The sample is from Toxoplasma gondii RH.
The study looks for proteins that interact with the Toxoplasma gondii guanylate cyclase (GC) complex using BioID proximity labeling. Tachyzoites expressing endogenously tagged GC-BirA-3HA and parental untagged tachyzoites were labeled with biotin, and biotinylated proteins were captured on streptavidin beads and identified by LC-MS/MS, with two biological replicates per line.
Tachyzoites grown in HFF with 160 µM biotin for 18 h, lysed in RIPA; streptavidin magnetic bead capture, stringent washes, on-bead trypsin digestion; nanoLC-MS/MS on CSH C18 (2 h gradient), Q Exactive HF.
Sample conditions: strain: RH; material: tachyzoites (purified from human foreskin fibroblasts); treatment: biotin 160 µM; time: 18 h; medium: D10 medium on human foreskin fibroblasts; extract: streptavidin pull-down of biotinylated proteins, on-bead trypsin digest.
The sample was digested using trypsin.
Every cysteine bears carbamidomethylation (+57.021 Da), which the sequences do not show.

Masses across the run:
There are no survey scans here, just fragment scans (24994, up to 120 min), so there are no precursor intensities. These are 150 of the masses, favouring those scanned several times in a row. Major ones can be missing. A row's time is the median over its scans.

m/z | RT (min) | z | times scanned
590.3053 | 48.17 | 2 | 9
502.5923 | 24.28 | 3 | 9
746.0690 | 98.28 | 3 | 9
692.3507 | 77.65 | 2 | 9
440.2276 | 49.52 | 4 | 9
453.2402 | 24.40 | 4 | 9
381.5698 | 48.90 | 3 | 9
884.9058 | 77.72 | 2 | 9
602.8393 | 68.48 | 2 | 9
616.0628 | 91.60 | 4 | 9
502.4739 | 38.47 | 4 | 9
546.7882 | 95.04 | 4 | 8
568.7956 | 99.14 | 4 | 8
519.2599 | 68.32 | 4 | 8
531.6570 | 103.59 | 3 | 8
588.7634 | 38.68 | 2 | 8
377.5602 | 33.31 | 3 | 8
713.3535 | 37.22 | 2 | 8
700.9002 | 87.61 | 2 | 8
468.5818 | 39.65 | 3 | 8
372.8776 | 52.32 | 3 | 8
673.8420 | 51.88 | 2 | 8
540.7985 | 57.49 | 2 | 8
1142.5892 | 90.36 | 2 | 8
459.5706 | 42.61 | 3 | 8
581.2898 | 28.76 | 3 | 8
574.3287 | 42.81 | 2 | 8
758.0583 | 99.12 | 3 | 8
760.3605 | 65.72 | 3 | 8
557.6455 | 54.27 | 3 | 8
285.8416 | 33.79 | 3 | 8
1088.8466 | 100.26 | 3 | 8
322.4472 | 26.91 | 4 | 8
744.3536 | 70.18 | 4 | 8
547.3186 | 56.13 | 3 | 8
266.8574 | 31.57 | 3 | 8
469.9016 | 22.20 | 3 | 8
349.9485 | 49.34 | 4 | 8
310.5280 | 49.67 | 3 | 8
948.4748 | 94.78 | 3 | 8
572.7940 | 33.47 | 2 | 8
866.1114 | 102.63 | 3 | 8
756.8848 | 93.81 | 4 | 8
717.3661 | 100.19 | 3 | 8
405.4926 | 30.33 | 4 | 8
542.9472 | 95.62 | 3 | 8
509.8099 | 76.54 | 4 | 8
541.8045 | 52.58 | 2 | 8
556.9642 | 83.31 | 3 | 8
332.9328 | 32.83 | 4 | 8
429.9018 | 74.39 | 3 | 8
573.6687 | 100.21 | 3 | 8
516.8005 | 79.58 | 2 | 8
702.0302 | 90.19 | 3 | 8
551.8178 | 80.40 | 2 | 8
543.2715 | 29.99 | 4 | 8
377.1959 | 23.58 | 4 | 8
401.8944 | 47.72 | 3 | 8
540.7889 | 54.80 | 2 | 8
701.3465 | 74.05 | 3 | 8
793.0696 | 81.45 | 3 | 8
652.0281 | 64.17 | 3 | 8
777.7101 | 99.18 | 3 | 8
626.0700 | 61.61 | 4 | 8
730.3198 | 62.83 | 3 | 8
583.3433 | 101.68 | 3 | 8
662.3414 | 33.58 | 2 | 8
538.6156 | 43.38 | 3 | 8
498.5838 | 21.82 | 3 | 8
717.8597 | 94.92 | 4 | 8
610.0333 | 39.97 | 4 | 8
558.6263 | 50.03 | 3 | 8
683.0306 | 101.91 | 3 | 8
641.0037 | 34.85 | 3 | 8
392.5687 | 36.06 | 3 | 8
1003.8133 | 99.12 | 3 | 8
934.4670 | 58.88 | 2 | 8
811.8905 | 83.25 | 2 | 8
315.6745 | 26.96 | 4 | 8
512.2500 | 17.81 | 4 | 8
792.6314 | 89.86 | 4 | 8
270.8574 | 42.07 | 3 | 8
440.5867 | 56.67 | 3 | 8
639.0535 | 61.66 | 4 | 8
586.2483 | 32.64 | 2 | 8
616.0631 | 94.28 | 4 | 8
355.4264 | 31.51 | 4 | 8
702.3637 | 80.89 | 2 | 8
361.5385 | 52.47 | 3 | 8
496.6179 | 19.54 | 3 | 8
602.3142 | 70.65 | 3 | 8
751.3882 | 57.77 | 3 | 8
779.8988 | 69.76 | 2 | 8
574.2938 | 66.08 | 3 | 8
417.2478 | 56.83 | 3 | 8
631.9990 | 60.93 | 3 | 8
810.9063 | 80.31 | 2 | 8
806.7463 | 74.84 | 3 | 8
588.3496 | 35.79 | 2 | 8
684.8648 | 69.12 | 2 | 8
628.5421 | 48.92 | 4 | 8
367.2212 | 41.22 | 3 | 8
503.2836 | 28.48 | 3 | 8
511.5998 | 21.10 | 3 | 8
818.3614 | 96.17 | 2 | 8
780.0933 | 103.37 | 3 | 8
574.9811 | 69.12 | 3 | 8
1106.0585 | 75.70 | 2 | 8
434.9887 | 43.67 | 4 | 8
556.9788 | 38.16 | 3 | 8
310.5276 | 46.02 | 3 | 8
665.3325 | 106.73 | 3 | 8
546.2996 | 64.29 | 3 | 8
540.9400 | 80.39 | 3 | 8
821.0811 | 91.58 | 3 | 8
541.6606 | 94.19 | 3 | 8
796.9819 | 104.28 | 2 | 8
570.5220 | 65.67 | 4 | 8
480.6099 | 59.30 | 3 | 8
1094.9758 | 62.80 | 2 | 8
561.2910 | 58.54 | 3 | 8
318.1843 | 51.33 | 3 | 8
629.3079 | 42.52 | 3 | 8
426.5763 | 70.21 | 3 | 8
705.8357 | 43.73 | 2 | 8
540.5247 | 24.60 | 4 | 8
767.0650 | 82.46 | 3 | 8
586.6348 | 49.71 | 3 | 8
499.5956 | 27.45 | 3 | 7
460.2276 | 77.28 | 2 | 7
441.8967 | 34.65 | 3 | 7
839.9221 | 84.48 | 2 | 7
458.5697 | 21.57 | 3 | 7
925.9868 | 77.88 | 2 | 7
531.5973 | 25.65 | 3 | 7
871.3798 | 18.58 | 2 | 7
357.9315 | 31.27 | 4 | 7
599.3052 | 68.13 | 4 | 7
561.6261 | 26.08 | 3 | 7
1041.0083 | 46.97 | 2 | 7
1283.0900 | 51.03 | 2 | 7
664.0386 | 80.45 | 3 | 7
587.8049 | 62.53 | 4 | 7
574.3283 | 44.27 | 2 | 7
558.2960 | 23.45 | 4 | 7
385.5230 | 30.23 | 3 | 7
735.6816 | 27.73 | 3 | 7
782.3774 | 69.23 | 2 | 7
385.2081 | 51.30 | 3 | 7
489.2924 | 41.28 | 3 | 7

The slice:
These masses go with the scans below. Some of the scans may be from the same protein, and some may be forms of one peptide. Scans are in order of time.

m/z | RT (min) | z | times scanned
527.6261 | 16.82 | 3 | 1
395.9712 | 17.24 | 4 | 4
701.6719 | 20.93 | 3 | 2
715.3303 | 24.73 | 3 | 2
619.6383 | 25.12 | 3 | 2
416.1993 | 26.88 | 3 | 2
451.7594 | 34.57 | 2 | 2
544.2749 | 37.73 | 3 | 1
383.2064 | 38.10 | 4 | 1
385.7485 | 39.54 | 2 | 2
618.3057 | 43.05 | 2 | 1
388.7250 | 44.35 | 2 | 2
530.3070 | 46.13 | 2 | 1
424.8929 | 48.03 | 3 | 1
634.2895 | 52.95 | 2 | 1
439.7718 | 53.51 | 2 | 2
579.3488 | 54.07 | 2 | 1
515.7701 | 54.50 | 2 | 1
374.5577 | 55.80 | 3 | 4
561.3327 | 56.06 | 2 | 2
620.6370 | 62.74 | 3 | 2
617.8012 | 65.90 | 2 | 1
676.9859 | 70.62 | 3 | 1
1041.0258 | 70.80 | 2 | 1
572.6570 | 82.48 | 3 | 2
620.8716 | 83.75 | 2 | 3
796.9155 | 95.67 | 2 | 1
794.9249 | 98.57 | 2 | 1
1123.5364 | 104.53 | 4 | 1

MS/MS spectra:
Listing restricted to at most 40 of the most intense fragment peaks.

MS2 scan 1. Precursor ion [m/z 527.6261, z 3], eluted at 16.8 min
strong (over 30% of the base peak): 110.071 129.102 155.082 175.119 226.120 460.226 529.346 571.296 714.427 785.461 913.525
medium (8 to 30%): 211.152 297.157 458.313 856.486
Annotation: 714.427 [y7], 571.296 [b5], 175.119 [y1], 785.461 [y8], 529.346 [y5], 226.120 [int PGA], 155.082 [int PG], 913.525 [y10], 297.157 [int PGAA], 458.313 [y4]
Candidate peptides:
1. NRDGKPGAAGQALAVR, near certain
Source protein: Eukaryotic translation initiation factor 3 subunit K (BN1205_072805, A0A125YTI3)

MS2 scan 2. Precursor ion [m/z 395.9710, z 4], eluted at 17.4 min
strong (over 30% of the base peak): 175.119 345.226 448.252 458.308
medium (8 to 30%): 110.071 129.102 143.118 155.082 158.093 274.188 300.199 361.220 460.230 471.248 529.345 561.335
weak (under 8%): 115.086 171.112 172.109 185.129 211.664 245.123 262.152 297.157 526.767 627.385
Same neutral mass as scan 1, at another charge. Shared peaks include scan 1's y1, y4 and y5.
Annotation: 345.226 [y3], 175.119 [y1], 458.308 [y4], 274.188 [y2], 155.082 [int PG], 529.345 [y5], 158.093 [y1-17], 143.118 [int AV-28], 297.157 [int PGAA], 171.112 [int AV], 526.767 [b11^2], 185.129 [int AL]
Candidate peptides:
1. NRDGKPGAAGQALAVR, very likely
Source protein: Eukaryotic translation initiation factor 3 subunit K (BN1205_072805, A0A125YTI3)
Looks chimeric with: KKQELLSVSR, charge 3, m/z 396.58; its peaks: 262.152 [y2], 361.220 [y3], 448.252 [y4], 561.335 [y5], 627.385 [b5]

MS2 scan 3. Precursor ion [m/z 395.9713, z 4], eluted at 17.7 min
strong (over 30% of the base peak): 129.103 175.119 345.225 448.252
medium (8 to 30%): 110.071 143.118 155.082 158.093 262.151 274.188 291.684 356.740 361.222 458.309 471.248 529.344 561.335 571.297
The same neutral mass as scan 1, in a different charge state. Shared peaks include that scan's b5, y1, y4 and y5.
Annotation: 345.225 [y3], 175.119 [y1], 274.188 [y2], 458.309 [y4], 155.082 [int PG], 529.344 [y5], 571.297 [b5], 158.093 [y1-17]
Candidate peptides:
1. NRDGKPGAAGQALAVR, very likely
Source protein: Eukaryotic translation initiation factor 3 subunit K (BN1205_072805, A0A125YTI3)

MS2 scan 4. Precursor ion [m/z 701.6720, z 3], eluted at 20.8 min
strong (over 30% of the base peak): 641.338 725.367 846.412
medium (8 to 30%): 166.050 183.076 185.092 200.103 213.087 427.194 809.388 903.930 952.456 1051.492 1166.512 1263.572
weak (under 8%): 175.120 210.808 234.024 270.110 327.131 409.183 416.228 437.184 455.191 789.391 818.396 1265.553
Annotation: 641.338 [y6], 725.367 [y15^2], 846.412 [y19^2], 200.103 [b2], 952.456 [y21^2], 903.930 [y20^2], 809.388 [y18-17^2], 183.076 [b2-17], 213.087 [int PD], 185.092 [int PS], 789.391 [y17^2], 270.110 [int PDG], 455.191 [int PDGGGA], 327.131 [int PDGG], 175.120 [y1], 416.228 [y4]
Candidate peptides:
1. AQPDGGGAPGTAGGPRDPQPSGR, very likely
Source protein: Adenylate cyclase, putative (BN1205_018150, V4ZW36)

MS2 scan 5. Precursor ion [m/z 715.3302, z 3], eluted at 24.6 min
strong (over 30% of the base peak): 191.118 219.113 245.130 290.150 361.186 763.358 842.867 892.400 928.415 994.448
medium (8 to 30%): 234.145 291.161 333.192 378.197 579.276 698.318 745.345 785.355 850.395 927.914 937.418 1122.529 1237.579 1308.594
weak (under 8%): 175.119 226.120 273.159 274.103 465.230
Annotation: 290.150 [b3], 763.358 [y8], 994.448 [y11], 219.113 [int AF], 361.186 [b4], 191.118 [int AF-28], 892.400 [y19^2], 928.415 [y20^2 iso1], 842.867 [y18^2], 785.355 [y17^2], 850.395 [y9], 291.161 [y3], 1122.529 [y12], 927.914 [y20^2], 378.197 [y4], 937.418 [y10], 698.318 [y15^2], 745.345 [y8-18], 579.276 [y6], 333.192 [a4], 1237.579 [y13], 1308.594 [y14], 234.145 [y2], 465.230 [y5], 274.103 [int SAD], 273.159 [y3-18]
Candidate peptides:
1. AAFAVDSSSADKGSSPSNSSGSK, near certain
Source protein: Transmembrane protein (TGVEG_233220, A0A125YRL1)

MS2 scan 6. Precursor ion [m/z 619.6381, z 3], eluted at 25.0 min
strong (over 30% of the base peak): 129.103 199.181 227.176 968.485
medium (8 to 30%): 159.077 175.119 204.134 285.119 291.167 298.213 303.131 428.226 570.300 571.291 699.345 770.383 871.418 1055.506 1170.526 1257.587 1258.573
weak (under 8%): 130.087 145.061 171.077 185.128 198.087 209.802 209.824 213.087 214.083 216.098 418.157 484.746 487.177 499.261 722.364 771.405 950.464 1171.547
Annotation: 199.181 [a2], 227.176 [b2], 968.485 [y10], 129.103 [y1-18], 428.226 [y4], 1055.506 [y11], 770.383 [y8], 1257.587 [y13], 699.345 [y7], 570.300 [y6], 291.167 [y3], 871.418 [y9], 159.077 [int AS], 298.213 [b3], 303.131 [int ASSG], 1170.526 [y12], 204.134 [y2], 950.464 [y10-18], 185.128 [int LA], 216.098 [int SGA], 499.261 [y5], 145.061 [int SG], 484.746 [y10^2], 130.087 [y1-17], 198.087 [int SGA-18]
Candidate peptides:
1. ILASSGASDSPTAEAAHSGK, near certain
Source protein: TPR domain-containing protein (BN1205_079020, B6KAM8)

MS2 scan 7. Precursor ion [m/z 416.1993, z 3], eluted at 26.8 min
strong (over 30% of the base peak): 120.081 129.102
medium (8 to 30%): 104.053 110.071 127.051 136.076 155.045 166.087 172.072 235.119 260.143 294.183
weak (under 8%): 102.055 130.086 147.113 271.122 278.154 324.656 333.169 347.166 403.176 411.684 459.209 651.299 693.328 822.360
Annotation: 120.081 [F immonium], 166.087 [y1], 104.053 [M immonium], 235.119 [int PH], 110.071 [H immonium], 155.045 [b2-17], 172.072 [b2], 260.143 [int MK], 294.183 [y2], 102.055 [E immonium], 403.176 [b7-17^2], 459.209 [b4], 822.360 [b7], 347.166 [b6^2], 693.328 [b6], 411.684 [b7^2]
Candidate peptides:
1. GNMRPHEMKF, near certain
Source protein: Ribosomal protein RPL6 (TGVEG_313390, A0A125YZB5)

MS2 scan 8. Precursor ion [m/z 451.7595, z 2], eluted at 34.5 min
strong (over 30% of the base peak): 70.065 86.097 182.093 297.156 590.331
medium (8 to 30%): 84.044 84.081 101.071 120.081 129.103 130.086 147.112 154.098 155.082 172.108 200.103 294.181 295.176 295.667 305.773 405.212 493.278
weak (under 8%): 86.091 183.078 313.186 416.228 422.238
Annotation: 86.097 [L/I immonium], 590.331 [y5], 297.156 [int PAQ], 70.065 [P immonium], 182.093 [b2-18], 129.103 [y1-18], 172.108 [a2], 120.081 [F immonium], 295.176 [b3-18], 294.181 [y2], 101.071 [a1], 84.044 [Q-17 immonium], 405.212 [y3-17], 84.081 [K-17 immonium], 147.112 [y1], 130.086 [y1-17], 200.103 [b2], 295.667 [y5^2], 493.278 [y4], 313.186 [b3], 422.238 [y3], 183.078 [b2-17]
Candidate peptides:
1. QALPAQFK, near certain
Source protein: Ribosomal protein RPL6 (TGVEG_313390, A0A125YZB5)

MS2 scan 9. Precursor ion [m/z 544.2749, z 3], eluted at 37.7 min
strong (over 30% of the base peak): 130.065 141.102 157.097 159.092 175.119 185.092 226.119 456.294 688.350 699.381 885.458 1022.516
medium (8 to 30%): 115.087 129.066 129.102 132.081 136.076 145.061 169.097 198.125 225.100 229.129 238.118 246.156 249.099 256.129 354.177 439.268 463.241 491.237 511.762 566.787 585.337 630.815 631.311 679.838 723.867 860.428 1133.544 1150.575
Annotation: 185.092 [b2], 157.097 [a2], 456.294 [y4], 159.092 [W immonium], 885.458 [y7], 699.381 [y6], 688.350 [y11^2], 141.102 [int PA-28], 1022.516 [y8], 226.119 [int PQ], 175.119 [y1], 354.177 [int PQQ], 256.129 [b3], 1150.575 [y9], 169.097 [int PA], 585.337 [y5], 238.118 [b3-18], 723.867 [y12^2], 679.838 [y11-17^2], 631.311 [y10-17^2], 491.237 [int PQQH], 630.815 [y10-18^2], 246.156 [y2], 511.762 [y8^2], 566.787 [y9-18^2], 439.268 [y4-17], 1133.544 [y9-17], 198.125 [int PQ-28], 229.129 [y2-17]
Candidate peptides:
1. SPAPQQHWNEPLAR, near certain
Source protein: Translocation protein SEC62 (BN1205_014210, A0A0F7UQZ1)

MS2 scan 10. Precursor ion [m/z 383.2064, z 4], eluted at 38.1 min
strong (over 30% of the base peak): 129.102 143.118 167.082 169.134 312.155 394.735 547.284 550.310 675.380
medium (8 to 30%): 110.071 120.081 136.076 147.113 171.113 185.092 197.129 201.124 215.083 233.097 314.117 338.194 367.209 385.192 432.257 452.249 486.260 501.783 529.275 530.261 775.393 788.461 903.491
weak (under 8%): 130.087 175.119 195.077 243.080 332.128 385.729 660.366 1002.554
Annotation: 143.118 [int AV-28], 169.134 [int VP-28], 129.102 [y1-18], 547.284 [y4], 312.155 [int PVD], 675.380 [y5], 550.310 [y9^2], 394.735 [y6^2], 903.491 [y7], 452.249 [y7^2], 501.783 [y8^2], 788.461 [y6], 197.129 [int VP], 432.257 [y3], 314.117 [b3-18], 338.194 [y5^2], 367.209 [y9^3], 147.113 [y1], 171.113 [int AV], 233.097 [a2], 529.275 [y4-18], 530.261 [y4-17], 243.080 [b2-18], 130.087 [y1-17], 385.729 [y6-18^2], 332.128 [b3], 1002.554 [y8]
Candidate peptides:
1. EMAVPVDLKDREK, near certain
Source protein: T-complex protein 1 subunit delta (BN1205_020320, B6KDJ0)

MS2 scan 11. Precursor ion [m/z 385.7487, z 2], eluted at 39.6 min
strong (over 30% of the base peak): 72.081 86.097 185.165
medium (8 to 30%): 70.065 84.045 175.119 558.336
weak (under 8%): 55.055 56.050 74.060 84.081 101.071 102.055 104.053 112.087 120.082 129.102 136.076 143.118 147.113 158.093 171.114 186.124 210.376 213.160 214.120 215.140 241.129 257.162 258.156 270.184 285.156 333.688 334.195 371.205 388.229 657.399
Annotation: 86.097 [L/I immonium], 185.165 [a2], 72.081 [V immonium], 558.336 [y5], 175.119 [y1], 213.160 [b2], 285.156 [int GIN], 388.229 [y3], 143.118 [int GI-28], 186.124 [int NV-28], 371.205 [y3-17], 112.087 [R-17 immonium], 257.162 [y2-17], 158.093 [y1-17], 214.120 [int NV], 270.184 [b3], 171.114 [int GI], 657.399 [y6]
Candidate peptides:
1. LVGINVR, very likely
Source protein: T-complex protein 1 subunit delta (BN1205_020320, B6KDJ0)

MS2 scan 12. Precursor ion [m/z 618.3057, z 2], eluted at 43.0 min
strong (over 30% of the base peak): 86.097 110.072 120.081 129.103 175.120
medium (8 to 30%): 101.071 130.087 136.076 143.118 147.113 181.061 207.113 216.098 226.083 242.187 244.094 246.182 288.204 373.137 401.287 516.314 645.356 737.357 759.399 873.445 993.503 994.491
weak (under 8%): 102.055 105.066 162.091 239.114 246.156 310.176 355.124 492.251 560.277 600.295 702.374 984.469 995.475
Annotation: 120.081 [F immonium], 175.120 [y1], 86.097 [L/I immonium], 101.071 [Q immonium], 873.445 [y7], 401.287 [y3], 207.113 [a2], 759.399 [y6], 516.314 [y4], 226.083 [int NE-18], 288.204 [y2], 645.356 [y5], 244.094 [int NE], 216.098 [int SQ], 984.469 [y8-17], 492.251 [y8-18^2], 102.055 [E immonium]
Candidate peptides:
1. FSQNNEDLLR, near certain
Source protein: Putative vacuolar proton translocating ATPase subunit (BN1205_084120, A0A125YIQ1)

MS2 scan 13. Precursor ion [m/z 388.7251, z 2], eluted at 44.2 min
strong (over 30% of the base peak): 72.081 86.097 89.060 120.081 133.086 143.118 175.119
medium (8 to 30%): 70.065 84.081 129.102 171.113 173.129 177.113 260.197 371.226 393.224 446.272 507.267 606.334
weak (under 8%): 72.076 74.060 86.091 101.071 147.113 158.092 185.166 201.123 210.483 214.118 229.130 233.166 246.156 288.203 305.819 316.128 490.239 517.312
Annotation: 72.081 [V immonium], 143.118 [a2], 86.097 [L/I immonium], 120.081 [F immonium], 175.119 [y1], 507.267 [y4], 171.113 [b2], 393.224 [y3], 606.334 [y5], 246.156 [y2], 158.092 [y1-17], 214.118 [int VN], 490.239 [y4-17], 229.130 [y2-17]
Candidate peptides:
1. GLVNFAR, near certain
Source protein: Dense granule protein GRA12 (BN1205_082410, B9QDT9)

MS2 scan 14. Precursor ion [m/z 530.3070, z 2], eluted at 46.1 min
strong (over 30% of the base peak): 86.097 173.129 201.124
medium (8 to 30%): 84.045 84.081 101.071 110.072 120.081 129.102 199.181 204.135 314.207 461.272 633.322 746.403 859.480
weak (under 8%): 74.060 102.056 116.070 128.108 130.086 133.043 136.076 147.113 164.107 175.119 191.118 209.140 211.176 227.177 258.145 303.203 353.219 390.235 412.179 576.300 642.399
Annotation: 173.129 [a2], 86.097 [L/I immonium], 201.124 [b2], 633.322 [y7], 129.102 [y1-18], 84.081 [K-17 immonium], 199.181 [int LL-28], 746.403 [y8], 204.135 [y2], 461.272 [y5], 314.207 [b3], 147.113 [y1], 130.086 [y1-17], 390.235 [y4], 303.203 [y3], 74.060 [a1], 258.145 [int ASV], 576.300 [y6], 227.177 [int LL]
Candidate peptides:
1. TVLLGDASVGK, near certain
Source protein: Putative Ras-related protein Rab-5C (BN1205_070135, A0A125YVT5)

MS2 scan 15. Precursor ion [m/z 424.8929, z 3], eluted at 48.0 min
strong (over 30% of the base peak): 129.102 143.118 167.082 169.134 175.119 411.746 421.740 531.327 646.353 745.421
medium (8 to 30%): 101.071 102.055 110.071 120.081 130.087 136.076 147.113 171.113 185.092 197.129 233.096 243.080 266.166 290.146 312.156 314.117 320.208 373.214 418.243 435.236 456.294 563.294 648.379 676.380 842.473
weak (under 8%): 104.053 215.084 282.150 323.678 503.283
Relative to scan 10, this peptide measures about 257.14 Da lighter. Moved by the same mass, divided by the ion's charge: that scan's y3 to 175.119 (y1 here), y4 to 290.146 (y2 here), y5 to 418.243 (y3 here), y6 to 531.327 (y4 here), y6^2 to 266.166 (y4^2 here).
Annotation: 646.353 [y5], 169.134 [int VP-28], 421.740 [y7^2], 175.119 [y1], 143.118 [int AV-28], 531.327 [y4], 745.421 [y6], 197.129 [int VP], 312.156 [int PVD], 842.473 [y7], 102.055 [a1], 233.096 [a2], 418.243 [y3], 314.117 [b3-18], 266.166 [y4^2], 290.146 [y2], 373.214 [y6^2], 243.080 [b2-18], 171.113 [int AV], 104.053 [M immonium], 323.678 [y5^2]
Candidate peptides:
1. EMAVPVDLKDR, near certain
Source protein: T-complex protein 1 subunit delta (BN1205_020320, B6KDJ0)

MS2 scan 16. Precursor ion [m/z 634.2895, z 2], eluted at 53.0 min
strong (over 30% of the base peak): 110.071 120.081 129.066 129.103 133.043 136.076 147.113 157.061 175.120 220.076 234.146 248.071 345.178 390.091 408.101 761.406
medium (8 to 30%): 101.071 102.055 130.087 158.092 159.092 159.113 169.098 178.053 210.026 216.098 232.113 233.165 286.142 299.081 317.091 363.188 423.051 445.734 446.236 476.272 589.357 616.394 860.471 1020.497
Annotation: 129.103 [y1-18], 133.043 [a1], 761.406 [y7], 220.076 [a2], 234.146 [y2], 408.101 [b3], 390.091 [b3-18], 345.178 [y3-18], 248.071 [b2], 147.113 [y1], 130.087 [y1-17], 589.357 [y5], 363.188 [y3], 860.471 [y8], 476.272 [y4], 102.055 [E immonium], 286.142 [int GDL], 1020.497 [y9]
Candidate peptides:
1. CSCVGDLLESK, near certain
Source protein: Translocation protein SEC62 (BN1205_014210, A0A0F7UQZ1)

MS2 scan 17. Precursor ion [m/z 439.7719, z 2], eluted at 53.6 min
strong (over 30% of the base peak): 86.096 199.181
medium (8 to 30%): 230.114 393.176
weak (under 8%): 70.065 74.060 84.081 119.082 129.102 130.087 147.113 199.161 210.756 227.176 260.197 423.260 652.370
Annotation: 86.096 [L/I immonium], 199.181 [a2], 230.114 [int TQ], 393.176 [int TQY], 423.260 [y3], 147.113 [y1], 652.370 [y5], 227.176 [b2], 260.197 [y2], 129.102 [y1-18], 130.087 [y1-17], 84.081 [K-17 immonium], 74.060 [T immonium]
Candidate peptides:
1. LLTQYLK, near certain
Source protein: Ribosomal protein RPL6 (TGVEG_313390, A0A125YZB5)

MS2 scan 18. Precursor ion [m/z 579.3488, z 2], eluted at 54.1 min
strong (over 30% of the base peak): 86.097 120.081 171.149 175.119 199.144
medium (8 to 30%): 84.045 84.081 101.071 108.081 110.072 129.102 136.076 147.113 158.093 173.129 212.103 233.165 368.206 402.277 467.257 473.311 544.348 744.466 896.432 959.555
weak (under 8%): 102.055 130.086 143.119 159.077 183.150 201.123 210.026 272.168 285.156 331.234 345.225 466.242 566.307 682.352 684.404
Annotation: 171.149 [a2], 86.097 [L/I immonium], 199.144 [b2], 129.102 [y1-18], 959.555 [y11], 84.081 [K-17 immonium], 147.113 [y1], 173.129 [int SL-28], 473.311 [y5], 544.348 [y6], 744.466 [y8], 402.277 [y4], 331.234 [y3], 130.086 [y1-17], 201.123 [int SL], 285.156 [int AAAA], 159.077 [int SA]
Candidate peptides:
1. VVGSASLAAAALK, near certain
Source protein: Eukaryotic translation initiation factor 3 subunit K (BN1205_072805, A0A125YTI3)

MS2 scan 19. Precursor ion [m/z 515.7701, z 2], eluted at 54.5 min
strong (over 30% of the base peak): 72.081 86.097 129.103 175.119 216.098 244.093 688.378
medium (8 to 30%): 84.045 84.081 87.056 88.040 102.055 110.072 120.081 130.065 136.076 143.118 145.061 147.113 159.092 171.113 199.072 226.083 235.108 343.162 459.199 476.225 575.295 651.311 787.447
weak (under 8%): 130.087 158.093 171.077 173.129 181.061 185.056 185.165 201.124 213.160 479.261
Annotation: 86.097 [L/I immonium], 72.081 [V immonium], 175.119 [y1], 244.093 [b2], 688.378 [y5], 216.098 [a2], 575.295 [y4], 159.092 [W immonium], 343.162 [b3], 102.055 [E immonium], 226.083 [b2-18], 787.447 [y6], 476.225 [y3], 88.040 [D immonium], 84.045 [E-18 immonium], 87.056 [a1], 459.199 [y3-17], 185.165 [int VI-28], 158.093 [y1-17], 213.160 [int VI]
Candidate peptides:
1. NEVIVWDR, near certain
Source protein: Signal peptidase complex subunit 3 (BN1205_007730, B9Q2U1)

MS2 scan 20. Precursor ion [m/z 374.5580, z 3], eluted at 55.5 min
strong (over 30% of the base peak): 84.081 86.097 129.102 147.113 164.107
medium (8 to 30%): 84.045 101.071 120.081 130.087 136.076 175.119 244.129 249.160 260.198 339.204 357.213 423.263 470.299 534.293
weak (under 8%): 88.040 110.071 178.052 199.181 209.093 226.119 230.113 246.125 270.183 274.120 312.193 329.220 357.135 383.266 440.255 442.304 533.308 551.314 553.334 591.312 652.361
Compared with scan 17, this peptide measures about 243.12 Da heavier. Recurring here: scan 17's y1, y2, y3 and y5. Moved by the same mass: that scan's b2 to 470.299 (b4 here).
Annotation: 86.097 [L/I immonium], 84.081 [K-17 immonium], 129.102 [y1-18], 147.113 [y1], 84.045 [Q-17 immonium], 136.076 [Y immonium], 130.087 [y1-17], 260.198 [y2], 339.204 [b3-18], 357.213 [b3], 534.293 [y4-17], 101.071 [Q immonium], 423.263 [y3], 470.299 [b4], 244.129 [b2], 226.119 [b2-18], 533.308 [y4-18], 230.113 [int TQ], 88.040 [a1], 329.220 [a3], 442.304 [a4], 551.314 [y4], 652.361 [y5], 553.334 [b5-18]
Candidate peptides:
1. DKLLTQYLK, near certain
Source protein: Ribosomal protein RPL6 (TGVEG_313390, A0A125YZB5)

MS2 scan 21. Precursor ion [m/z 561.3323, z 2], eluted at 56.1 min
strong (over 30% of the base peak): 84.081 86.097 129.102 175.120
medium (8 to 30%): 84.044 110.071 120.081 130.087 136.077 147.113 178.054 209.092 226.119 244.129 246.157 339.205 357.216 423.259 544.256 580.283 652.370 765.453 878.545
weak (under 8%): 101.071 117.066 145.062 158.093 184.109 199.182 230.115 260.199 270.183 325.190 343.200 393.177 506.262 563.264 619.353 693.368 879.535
The same neutral mass as scan 20, in a different charge state. The peaks in common include scan 20's b2, b3, y1, y2, y3 and y5.
Annotation: 129.102 [y1-18], 86.097 [L/I immonium], 84.081 [K-17 immonium], 226.119 [b2-18], 147.113 [y1], 765.453 [y6], 244.129 [b2], 130.087 [y1-17], 878.545 [y7], 136.077 [Y immonium], 652.370 [y5], 423.259 [y3], 84.044 [Q-17 immonium], 357.216 [b3], 339.205 [b3-18], 393.177 [int TQY], 260.199 [y2], 101.071 [Q immonium], 506.262 [int LTQY], 343.200 [int LTQ], 325.190 [int LTQ-18]
Candidate peptides:
1. DKLLTQYLK, near certain
Source protein: Ribosomal protein RPL6 (TGVEG_313390, A0A125YZB5)

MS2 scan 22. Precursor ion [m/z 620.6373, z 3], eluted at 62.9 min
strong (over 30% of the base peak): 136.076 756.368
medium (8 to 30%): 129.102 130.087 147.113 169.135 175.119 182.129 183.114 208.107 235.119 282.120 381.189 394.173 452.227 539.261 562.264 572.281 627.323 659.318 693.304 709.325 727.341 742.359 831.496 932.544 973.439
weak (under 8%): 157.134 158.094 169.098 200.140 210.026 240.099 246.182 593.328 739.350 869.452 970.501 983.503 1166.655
Annotation: 756.368 [y6], 136.076 [Y immonium], 175.119 [y1], 659.318 [y5], 282.120 [b3], 452.227 [b5], 973.439 [b10-18], 381.189 [b4], 727.341 [b8], 709.325 [b8-18], 539.261 [b6], 572.281 [y4], 869.452 [y7], 158.094 [y1-17], 970.501 [y8]
Candidate peptides:
1. SGHVASSTYTLPSSYFR, near certain
Source protein: Signal peptidase complex subunit 3 (BN1205_007730, B9Q2U1)

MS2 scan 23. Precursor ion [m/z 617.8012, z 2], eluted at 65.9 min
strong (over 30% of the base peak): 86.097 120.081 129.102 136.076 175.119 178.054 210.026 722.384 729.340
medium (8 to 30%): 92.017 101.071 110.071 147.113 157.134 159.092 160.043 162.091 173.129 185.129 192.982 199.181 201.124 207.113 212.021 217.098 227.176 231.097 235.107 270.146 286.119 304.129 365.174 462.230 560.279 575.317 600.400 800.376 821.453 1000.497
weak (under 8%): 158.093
Annotation: 120.081 [F immonium], 86.097 [L/I immonium], 729.340 [y5], 136.076 [Y immonium], 175.119 [y1], 800.376 [y6], 201.124 [int SL], 173.129 [int SL-28], 207.113 [a2], 157.134 [int LA-28], 304.129 [b3-18], 185.129 [int LA], 217.098 [b2-18], 1000.497 [y8], 235.107 [b2], 365.174 [y5^2], 158.093 [y1-17]
Candidate peptides:
1. FSSLAPMYYR, very likely
Source protein: Putative Ras-related protein Rab-5C (BN1205_070135, A0A125YVT5)

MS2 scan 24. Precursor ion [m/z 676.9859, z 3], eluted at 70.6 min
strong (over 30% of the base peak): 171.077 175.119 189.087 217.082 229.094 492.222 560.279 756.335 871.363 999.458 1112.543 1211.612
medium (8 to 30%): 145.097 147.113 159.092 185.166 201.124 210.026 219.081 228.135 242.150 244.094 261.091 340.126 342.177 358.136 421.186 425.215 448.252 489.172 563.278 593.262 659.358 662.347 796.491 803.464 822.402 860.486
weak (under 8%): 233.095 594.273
Annotation: 871.363 [y7], 217.082 [b2], 756.335 [y6], 1112.543 [y9], 999.458 [y8], 1211.612 [y10], 175.119 [y1], 189.087 [a2], 229.094 [int NN], 492.222 [y4], 342.177 [int NNI], 358.136 [int ENN], 244.094 [int EN], 340.126 [int ENN-18], 261.091 [int ME], 228.135 [int NI], 421.186 [y3], 233.095 [int ME-28]
Candidate peptides:
1. TDMENNIVIKDYTAMDR, near certain
Source protein: T-complex protein 1 subunit delta (BN1205_020320, B6KDJ0)

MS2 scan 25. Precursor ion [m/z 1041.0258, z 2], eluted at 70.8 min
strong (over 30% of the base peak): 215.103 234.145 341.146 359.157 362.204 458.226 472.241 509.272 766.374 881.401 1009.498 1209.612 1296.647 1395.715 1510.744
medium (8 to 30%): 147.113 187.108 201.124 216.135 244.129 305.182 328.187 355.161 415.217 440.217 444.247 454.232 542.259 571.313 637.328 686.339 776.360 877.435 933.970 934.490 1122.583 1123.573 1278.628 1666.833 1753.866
Annotation: 1296.647 [y12], 1510.744 [y14], 359.157 [int SGVD], 1009.498 [y9], 472.241 [b5], 881.401 [y8], 362.204 [y4], 234.145 [y2], 215.103 [b2], 1209.612 [y11], 509.272 [y5], 766.374 [y7], 1395.715 [y13], 686.339 [b7], 201.124 [int IS], 571.313 [b6], 328.187 [b3], 877.435 [y17^2], 1753.866 [y17], 444.247 [a5], 1122.583 [y10], 244.129 [int KD], 187.108 [a2], 637.328 [y6], 415.217 [b4], 1666.833 [y16], 147.113 [y1], 305.182 [y3], 933.970 [y18^2], 454.232 [b5-18], 216.135 [y2-18], 1278.628 [y12-18]
Candidate peptides:
1. VDISGVDVSSIKDEQFGASK, near certain
Source protein: Ribosomal protein RPL6 (TGVEG_313390, A0A125YZB5)

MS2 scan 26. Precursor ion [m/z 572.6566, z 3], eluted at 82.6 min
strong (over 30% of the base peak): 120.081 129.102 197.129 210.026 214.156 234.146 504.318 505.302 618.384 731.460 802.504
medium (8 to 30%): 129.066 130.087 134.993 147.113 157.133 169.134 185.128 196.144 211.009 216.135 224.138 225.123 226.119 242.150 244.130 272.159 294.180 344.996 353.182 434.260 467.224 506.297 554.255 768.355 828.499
Annotation: 129.102 [y1-18], 618.384 [y6], 234.146 [y2], 505.302 [y5], 731.460 [y7], 802.504 [y8], 214.156 [a2], 147.113 [y1], 224.138 [b2-18], 768.355 [b7-18], 353.182 [b3-17], 244.130 [int DK], 216.135 [y2-18], 467.224 [b4-18], 434.260 [y4], 130.087 [y1-17], 554.255 [b5-18], 225.123 [b2-17], 242.150 [b2], 157.133 [int AL-28], 185.128 [int AL], 272.159 [int LAS]
Candidate peptides:
1. QLQDSVDKALLASLSK, near certain
Source protein: Ribosomal protein RPL6 (TGVEG_313390, A0A125YZB5)

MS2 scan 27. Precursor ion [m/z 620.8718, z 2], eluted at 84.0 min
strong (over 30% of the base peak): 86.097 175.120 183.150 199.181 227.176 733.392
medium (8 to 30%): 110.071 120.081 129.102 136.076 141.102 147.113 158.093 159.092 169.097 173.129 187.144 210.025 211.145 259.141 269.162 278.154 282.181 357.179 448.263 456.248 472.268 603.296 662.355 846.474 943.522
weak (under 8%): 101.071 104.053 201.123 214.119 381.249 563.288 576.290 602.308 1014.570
Annotation: 86.097 [L/I immonium], 199.181 [a2], 227.176 [b2], 183.150 [int PI-28], 733.392 [y7], 129.102 [y1-18], 211.145 [int PI], 943.522 [y9], 282.181 [int LAP], 472.268 [y9^2], 846.474 [y8], 169.097 [int AP], 141.102 [int AP-28], 147.113 [y1], 278.154 [y2], 662.355 [y6], 357.179 [int AVDA], 448.263 [y4], 563.288 [y5], 1014.570 [y10], 104.053 [M immonium], 381.249 [int PIAV]
Candidate peptides:
1. LLAPIAVDAVMK, near certain
Source protein: T-complex protein 1 subunit delta (BN1205_020320, B6KDJ0)

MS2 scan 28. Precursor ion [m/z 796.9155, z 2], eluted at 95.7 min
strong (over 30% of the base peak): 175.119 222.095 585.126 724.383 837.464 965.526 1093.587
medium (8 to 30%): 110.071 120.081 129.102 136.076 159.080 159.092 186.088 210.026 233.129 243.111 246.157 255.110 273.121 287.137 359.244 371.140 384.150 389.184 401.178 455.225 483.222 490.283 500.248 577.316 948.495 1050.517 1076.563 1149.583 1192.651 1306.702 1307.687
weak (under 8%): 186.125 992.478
Annotation: 1093.587 [y9], 724.383 [y6], 965.526 [y8], 837.464 [y7], 175.119 [y1], 577.316 [y5], 1076.563 [y9-17], 1192.651 [y10], 1306.702 [y11], 246.157 [y2], 500.248 [b5], 120.081 [F immonium], 186.088 [int GQ], 401.178 [b4], 384.150 [b4-17], 287.137 [b3], 483.222 [b5-17], 490.283 [y4], 948.495 [y8-17], 359.244 [y3], 243.111 [int QN]
Candidate peptides:
1. TGQNVQQLFSMIAR, near certain
Source protein: Putative Ras-related protein Rab-5C (BN1205_070135, A0A125YVT5)

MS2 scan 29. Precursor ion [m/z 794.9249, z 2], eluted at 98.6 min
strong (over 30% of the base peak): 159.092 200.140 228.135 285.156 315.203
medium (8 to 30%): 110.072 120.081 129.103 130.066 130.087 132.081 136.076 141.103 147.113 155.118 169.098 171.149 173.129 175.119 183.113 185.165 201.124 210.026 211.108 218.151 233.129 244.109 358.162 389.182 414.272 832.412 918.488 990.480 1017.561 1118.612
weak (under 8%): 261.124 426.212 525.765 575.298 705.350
Annotation: 315.203 [y3], 200.140 [a2], 228.135 [b2], 159.092 [W immonium], 285.156 [b3], 147.113 [y1], 129.103 [y1-18], 211.108 [b2-17], 414.272 [y4], 120.081 [F immonium], 218.151 [y2], 1118.612 [y10], 918.488 [y8], 141.103 [int PA-28], 169.098 [int PA], 201.124 [y2-17], 358.162 [int VEE], 130.087 [y1-17], 1017.561 [y9], 244.109 [int GW]
Candidate peptides:
1. NLGWTVEEVFVPAK, near certain
Source protein: Eukaryotic translation initiation factor 3 subunit K (BN1205_072805, A0A125YTI3)

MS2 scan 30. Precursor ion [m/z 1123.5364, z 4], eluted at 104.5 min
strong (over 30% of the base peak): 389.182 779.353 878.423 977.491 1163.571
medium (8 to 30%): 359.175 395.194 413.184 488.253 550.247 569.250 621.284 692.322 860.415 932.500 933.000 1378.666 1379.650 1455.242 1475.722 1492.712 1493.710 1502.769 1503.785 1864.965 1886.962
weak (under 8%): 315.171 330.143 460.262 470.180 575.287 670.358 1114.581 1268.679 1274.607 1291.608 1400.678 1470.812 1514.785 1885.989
Annotation: no ion series assigned
Candidate peptides: none found

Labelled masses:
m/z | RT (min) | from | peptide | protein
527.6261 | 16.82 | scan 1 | NRDGKPGAAGQALAVR | Eukaryotic translation initiation factor 3 subunit K (A0A125YTI3)
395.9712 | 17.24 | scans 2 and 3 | NRDGKPGAAGQALAVR | Eukaryotic translation initiation factor 3 subunit K (A0A125YTI3)
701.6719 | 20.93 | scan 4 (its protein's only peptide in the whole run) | AQPDGGGAPGTAGGPRDPQPSGR | Adenylate cyclase, putative (V4ZW36) (rests on one peptide)
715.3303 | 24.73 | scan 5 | AAFAVDSSSADKGSSPSNSSGSK | Transmembrane protein (A0A125YRL1)
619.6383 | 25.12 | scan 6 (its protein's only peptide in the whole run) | ILASSGASDSPTAEAAHSGK | TPR domain-containing protein (B6KAM8) (rests on one peptide)
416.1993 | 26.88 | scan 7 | GNMRPHEMKF | Ribosomal protein RPL6 (A0A125YZB5)
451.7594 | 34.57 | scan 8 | QALPAQFK | Ribosomal protein RPL6 (A0A125YZB5)
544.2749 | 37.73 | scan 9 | SPAPQQHWNEPLAR | Translocation protein SEC62 (A0A0F7UQZ1)
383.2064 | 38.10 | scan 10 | EMAVPVDLKDREK | T-complex protein 1 subunit delta (B6KDJ0)
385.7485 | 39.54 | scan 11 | LVGINVR | T-complex protein 1 subunit delta (B6KDJ0)
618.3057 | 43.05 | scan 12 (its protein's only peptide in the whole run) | FSQNNEDLLR | Putative vacuolar proton translocating ATPase subunit (A0A125YIQ1) (rests on one peptide)
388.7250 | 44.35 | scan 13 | GLVNFAR | Dense granule protein GRA12 (B9QDT9)
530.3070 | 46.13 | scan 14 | TVLLGDASVGK | Putative Ras-related protein Rab-5C (A0A125YVT5)
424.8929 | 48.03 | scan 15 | EMAVPVDLKDR | T-complex protein 1 subunit delta (B6KDJ0)
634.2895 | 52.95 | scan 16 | CSCVGDLLESK | Translocation protein SEC62 (A0A0F7UQZ1)
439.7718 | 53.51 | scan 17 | LLTQYLK | Ribosomal protein RPL6 (A0A125YZB5)
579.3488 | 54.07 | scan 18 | VVGSASLAAAALK | Eukaryotic translation initiation factor 3 subunit K (A0A125YTI3)
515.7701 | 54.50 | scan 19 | NEVIVWDR | Signal peptidase complex subunit 3 (B9Q2U1)
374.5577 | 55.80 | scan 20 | DKLLTQYLK | Ribosomal protein RPL6 (A0A125YZB5)
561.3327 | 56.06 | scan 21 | DKLLTQYLK | Ribosomal protein RPL6 (A0A125YZB5)
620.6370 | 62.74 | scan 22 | SGHVASSTYTLPSSYFR | Signal peptidase complex subunit 3 (B9Q2U1)
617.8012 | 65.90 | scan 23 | FSSLAPMYYR | Putative Ras-related protein Rab-5C (A0A125YVT5)
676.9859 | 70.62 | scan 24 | TDMENNIVIKDYTAMDR | T-complex protein 1 subunit delta (B6KDJ0)
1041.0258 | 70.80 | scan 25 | VDISGVDVSSIKDEQFGASK | Ribosomal protein RPL6 (A0A125YZB5)
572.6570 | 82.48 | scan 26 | QLQDSVDKALLASLSK | Ribosomal protein RPL6 (A0A125YZB5)
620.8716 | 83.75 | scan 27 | LLAPIAVDAVMK | T-complex protein 1 subunit delta (B6KDJ0)
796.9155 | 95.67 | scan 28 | TGQNVQQLFSMIAR | Putative Ras-related protein Rab-5C (A0A125YVT5)
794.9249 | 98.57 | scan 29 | NLGWTVEEVFVPAK | Eukaryotic translation initiation factor 3 subunit K (A0A125YTI3)
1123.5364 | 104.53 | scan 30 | unlabelled | -

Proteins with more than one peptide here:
- Scans 1, 2, 3, 18 and 29: 3 peptides of Eukaryotic translation initiation factor 3 subunit K (BN1205_072805, A0A125YTI3). These scans cover residues 186-199, 213-225 and 233-248 of its 269 residues.
- Scans 7, 8, 17, 20, 21, 25 and 26: 6 peptides of Ribosomal protein RPL6 (TGVEG_313390, A0A125YZB5). These scans cover residues 187-206, 234-266 and 273-282 of its 282 residues.
- Scans 9 and 16: 2 peptides of Translocation protein SEC62 (BN1205_014210, A0A0F7UQZ1). These scans cover residues 3-16 and 348-358 of its 390 residues.
- Scans 10, 11, 15, 24 and 27: 5 peptides of T-complex protein 1 subunit delta (BN1205_020320, B6KDJ0). These scans cover residues 150-162, 182-193, 262-278 and 493-499 of its 542 residues.
- Scans 14, 23 and 28: 3 peptides of Putative Ras-related protein Rab-5C (BN1205_070135, A0A125YVT5). These scans cover residues 43-53, 102-111 and 185-198 of its 243 residues.
- Scans 19 and 22: 2 peptides of Signal peptidase complex subunit 3 (BN1205_007730, B9Q2U1). These scans cover residues 97-104 and 154-170 of its 175 residues.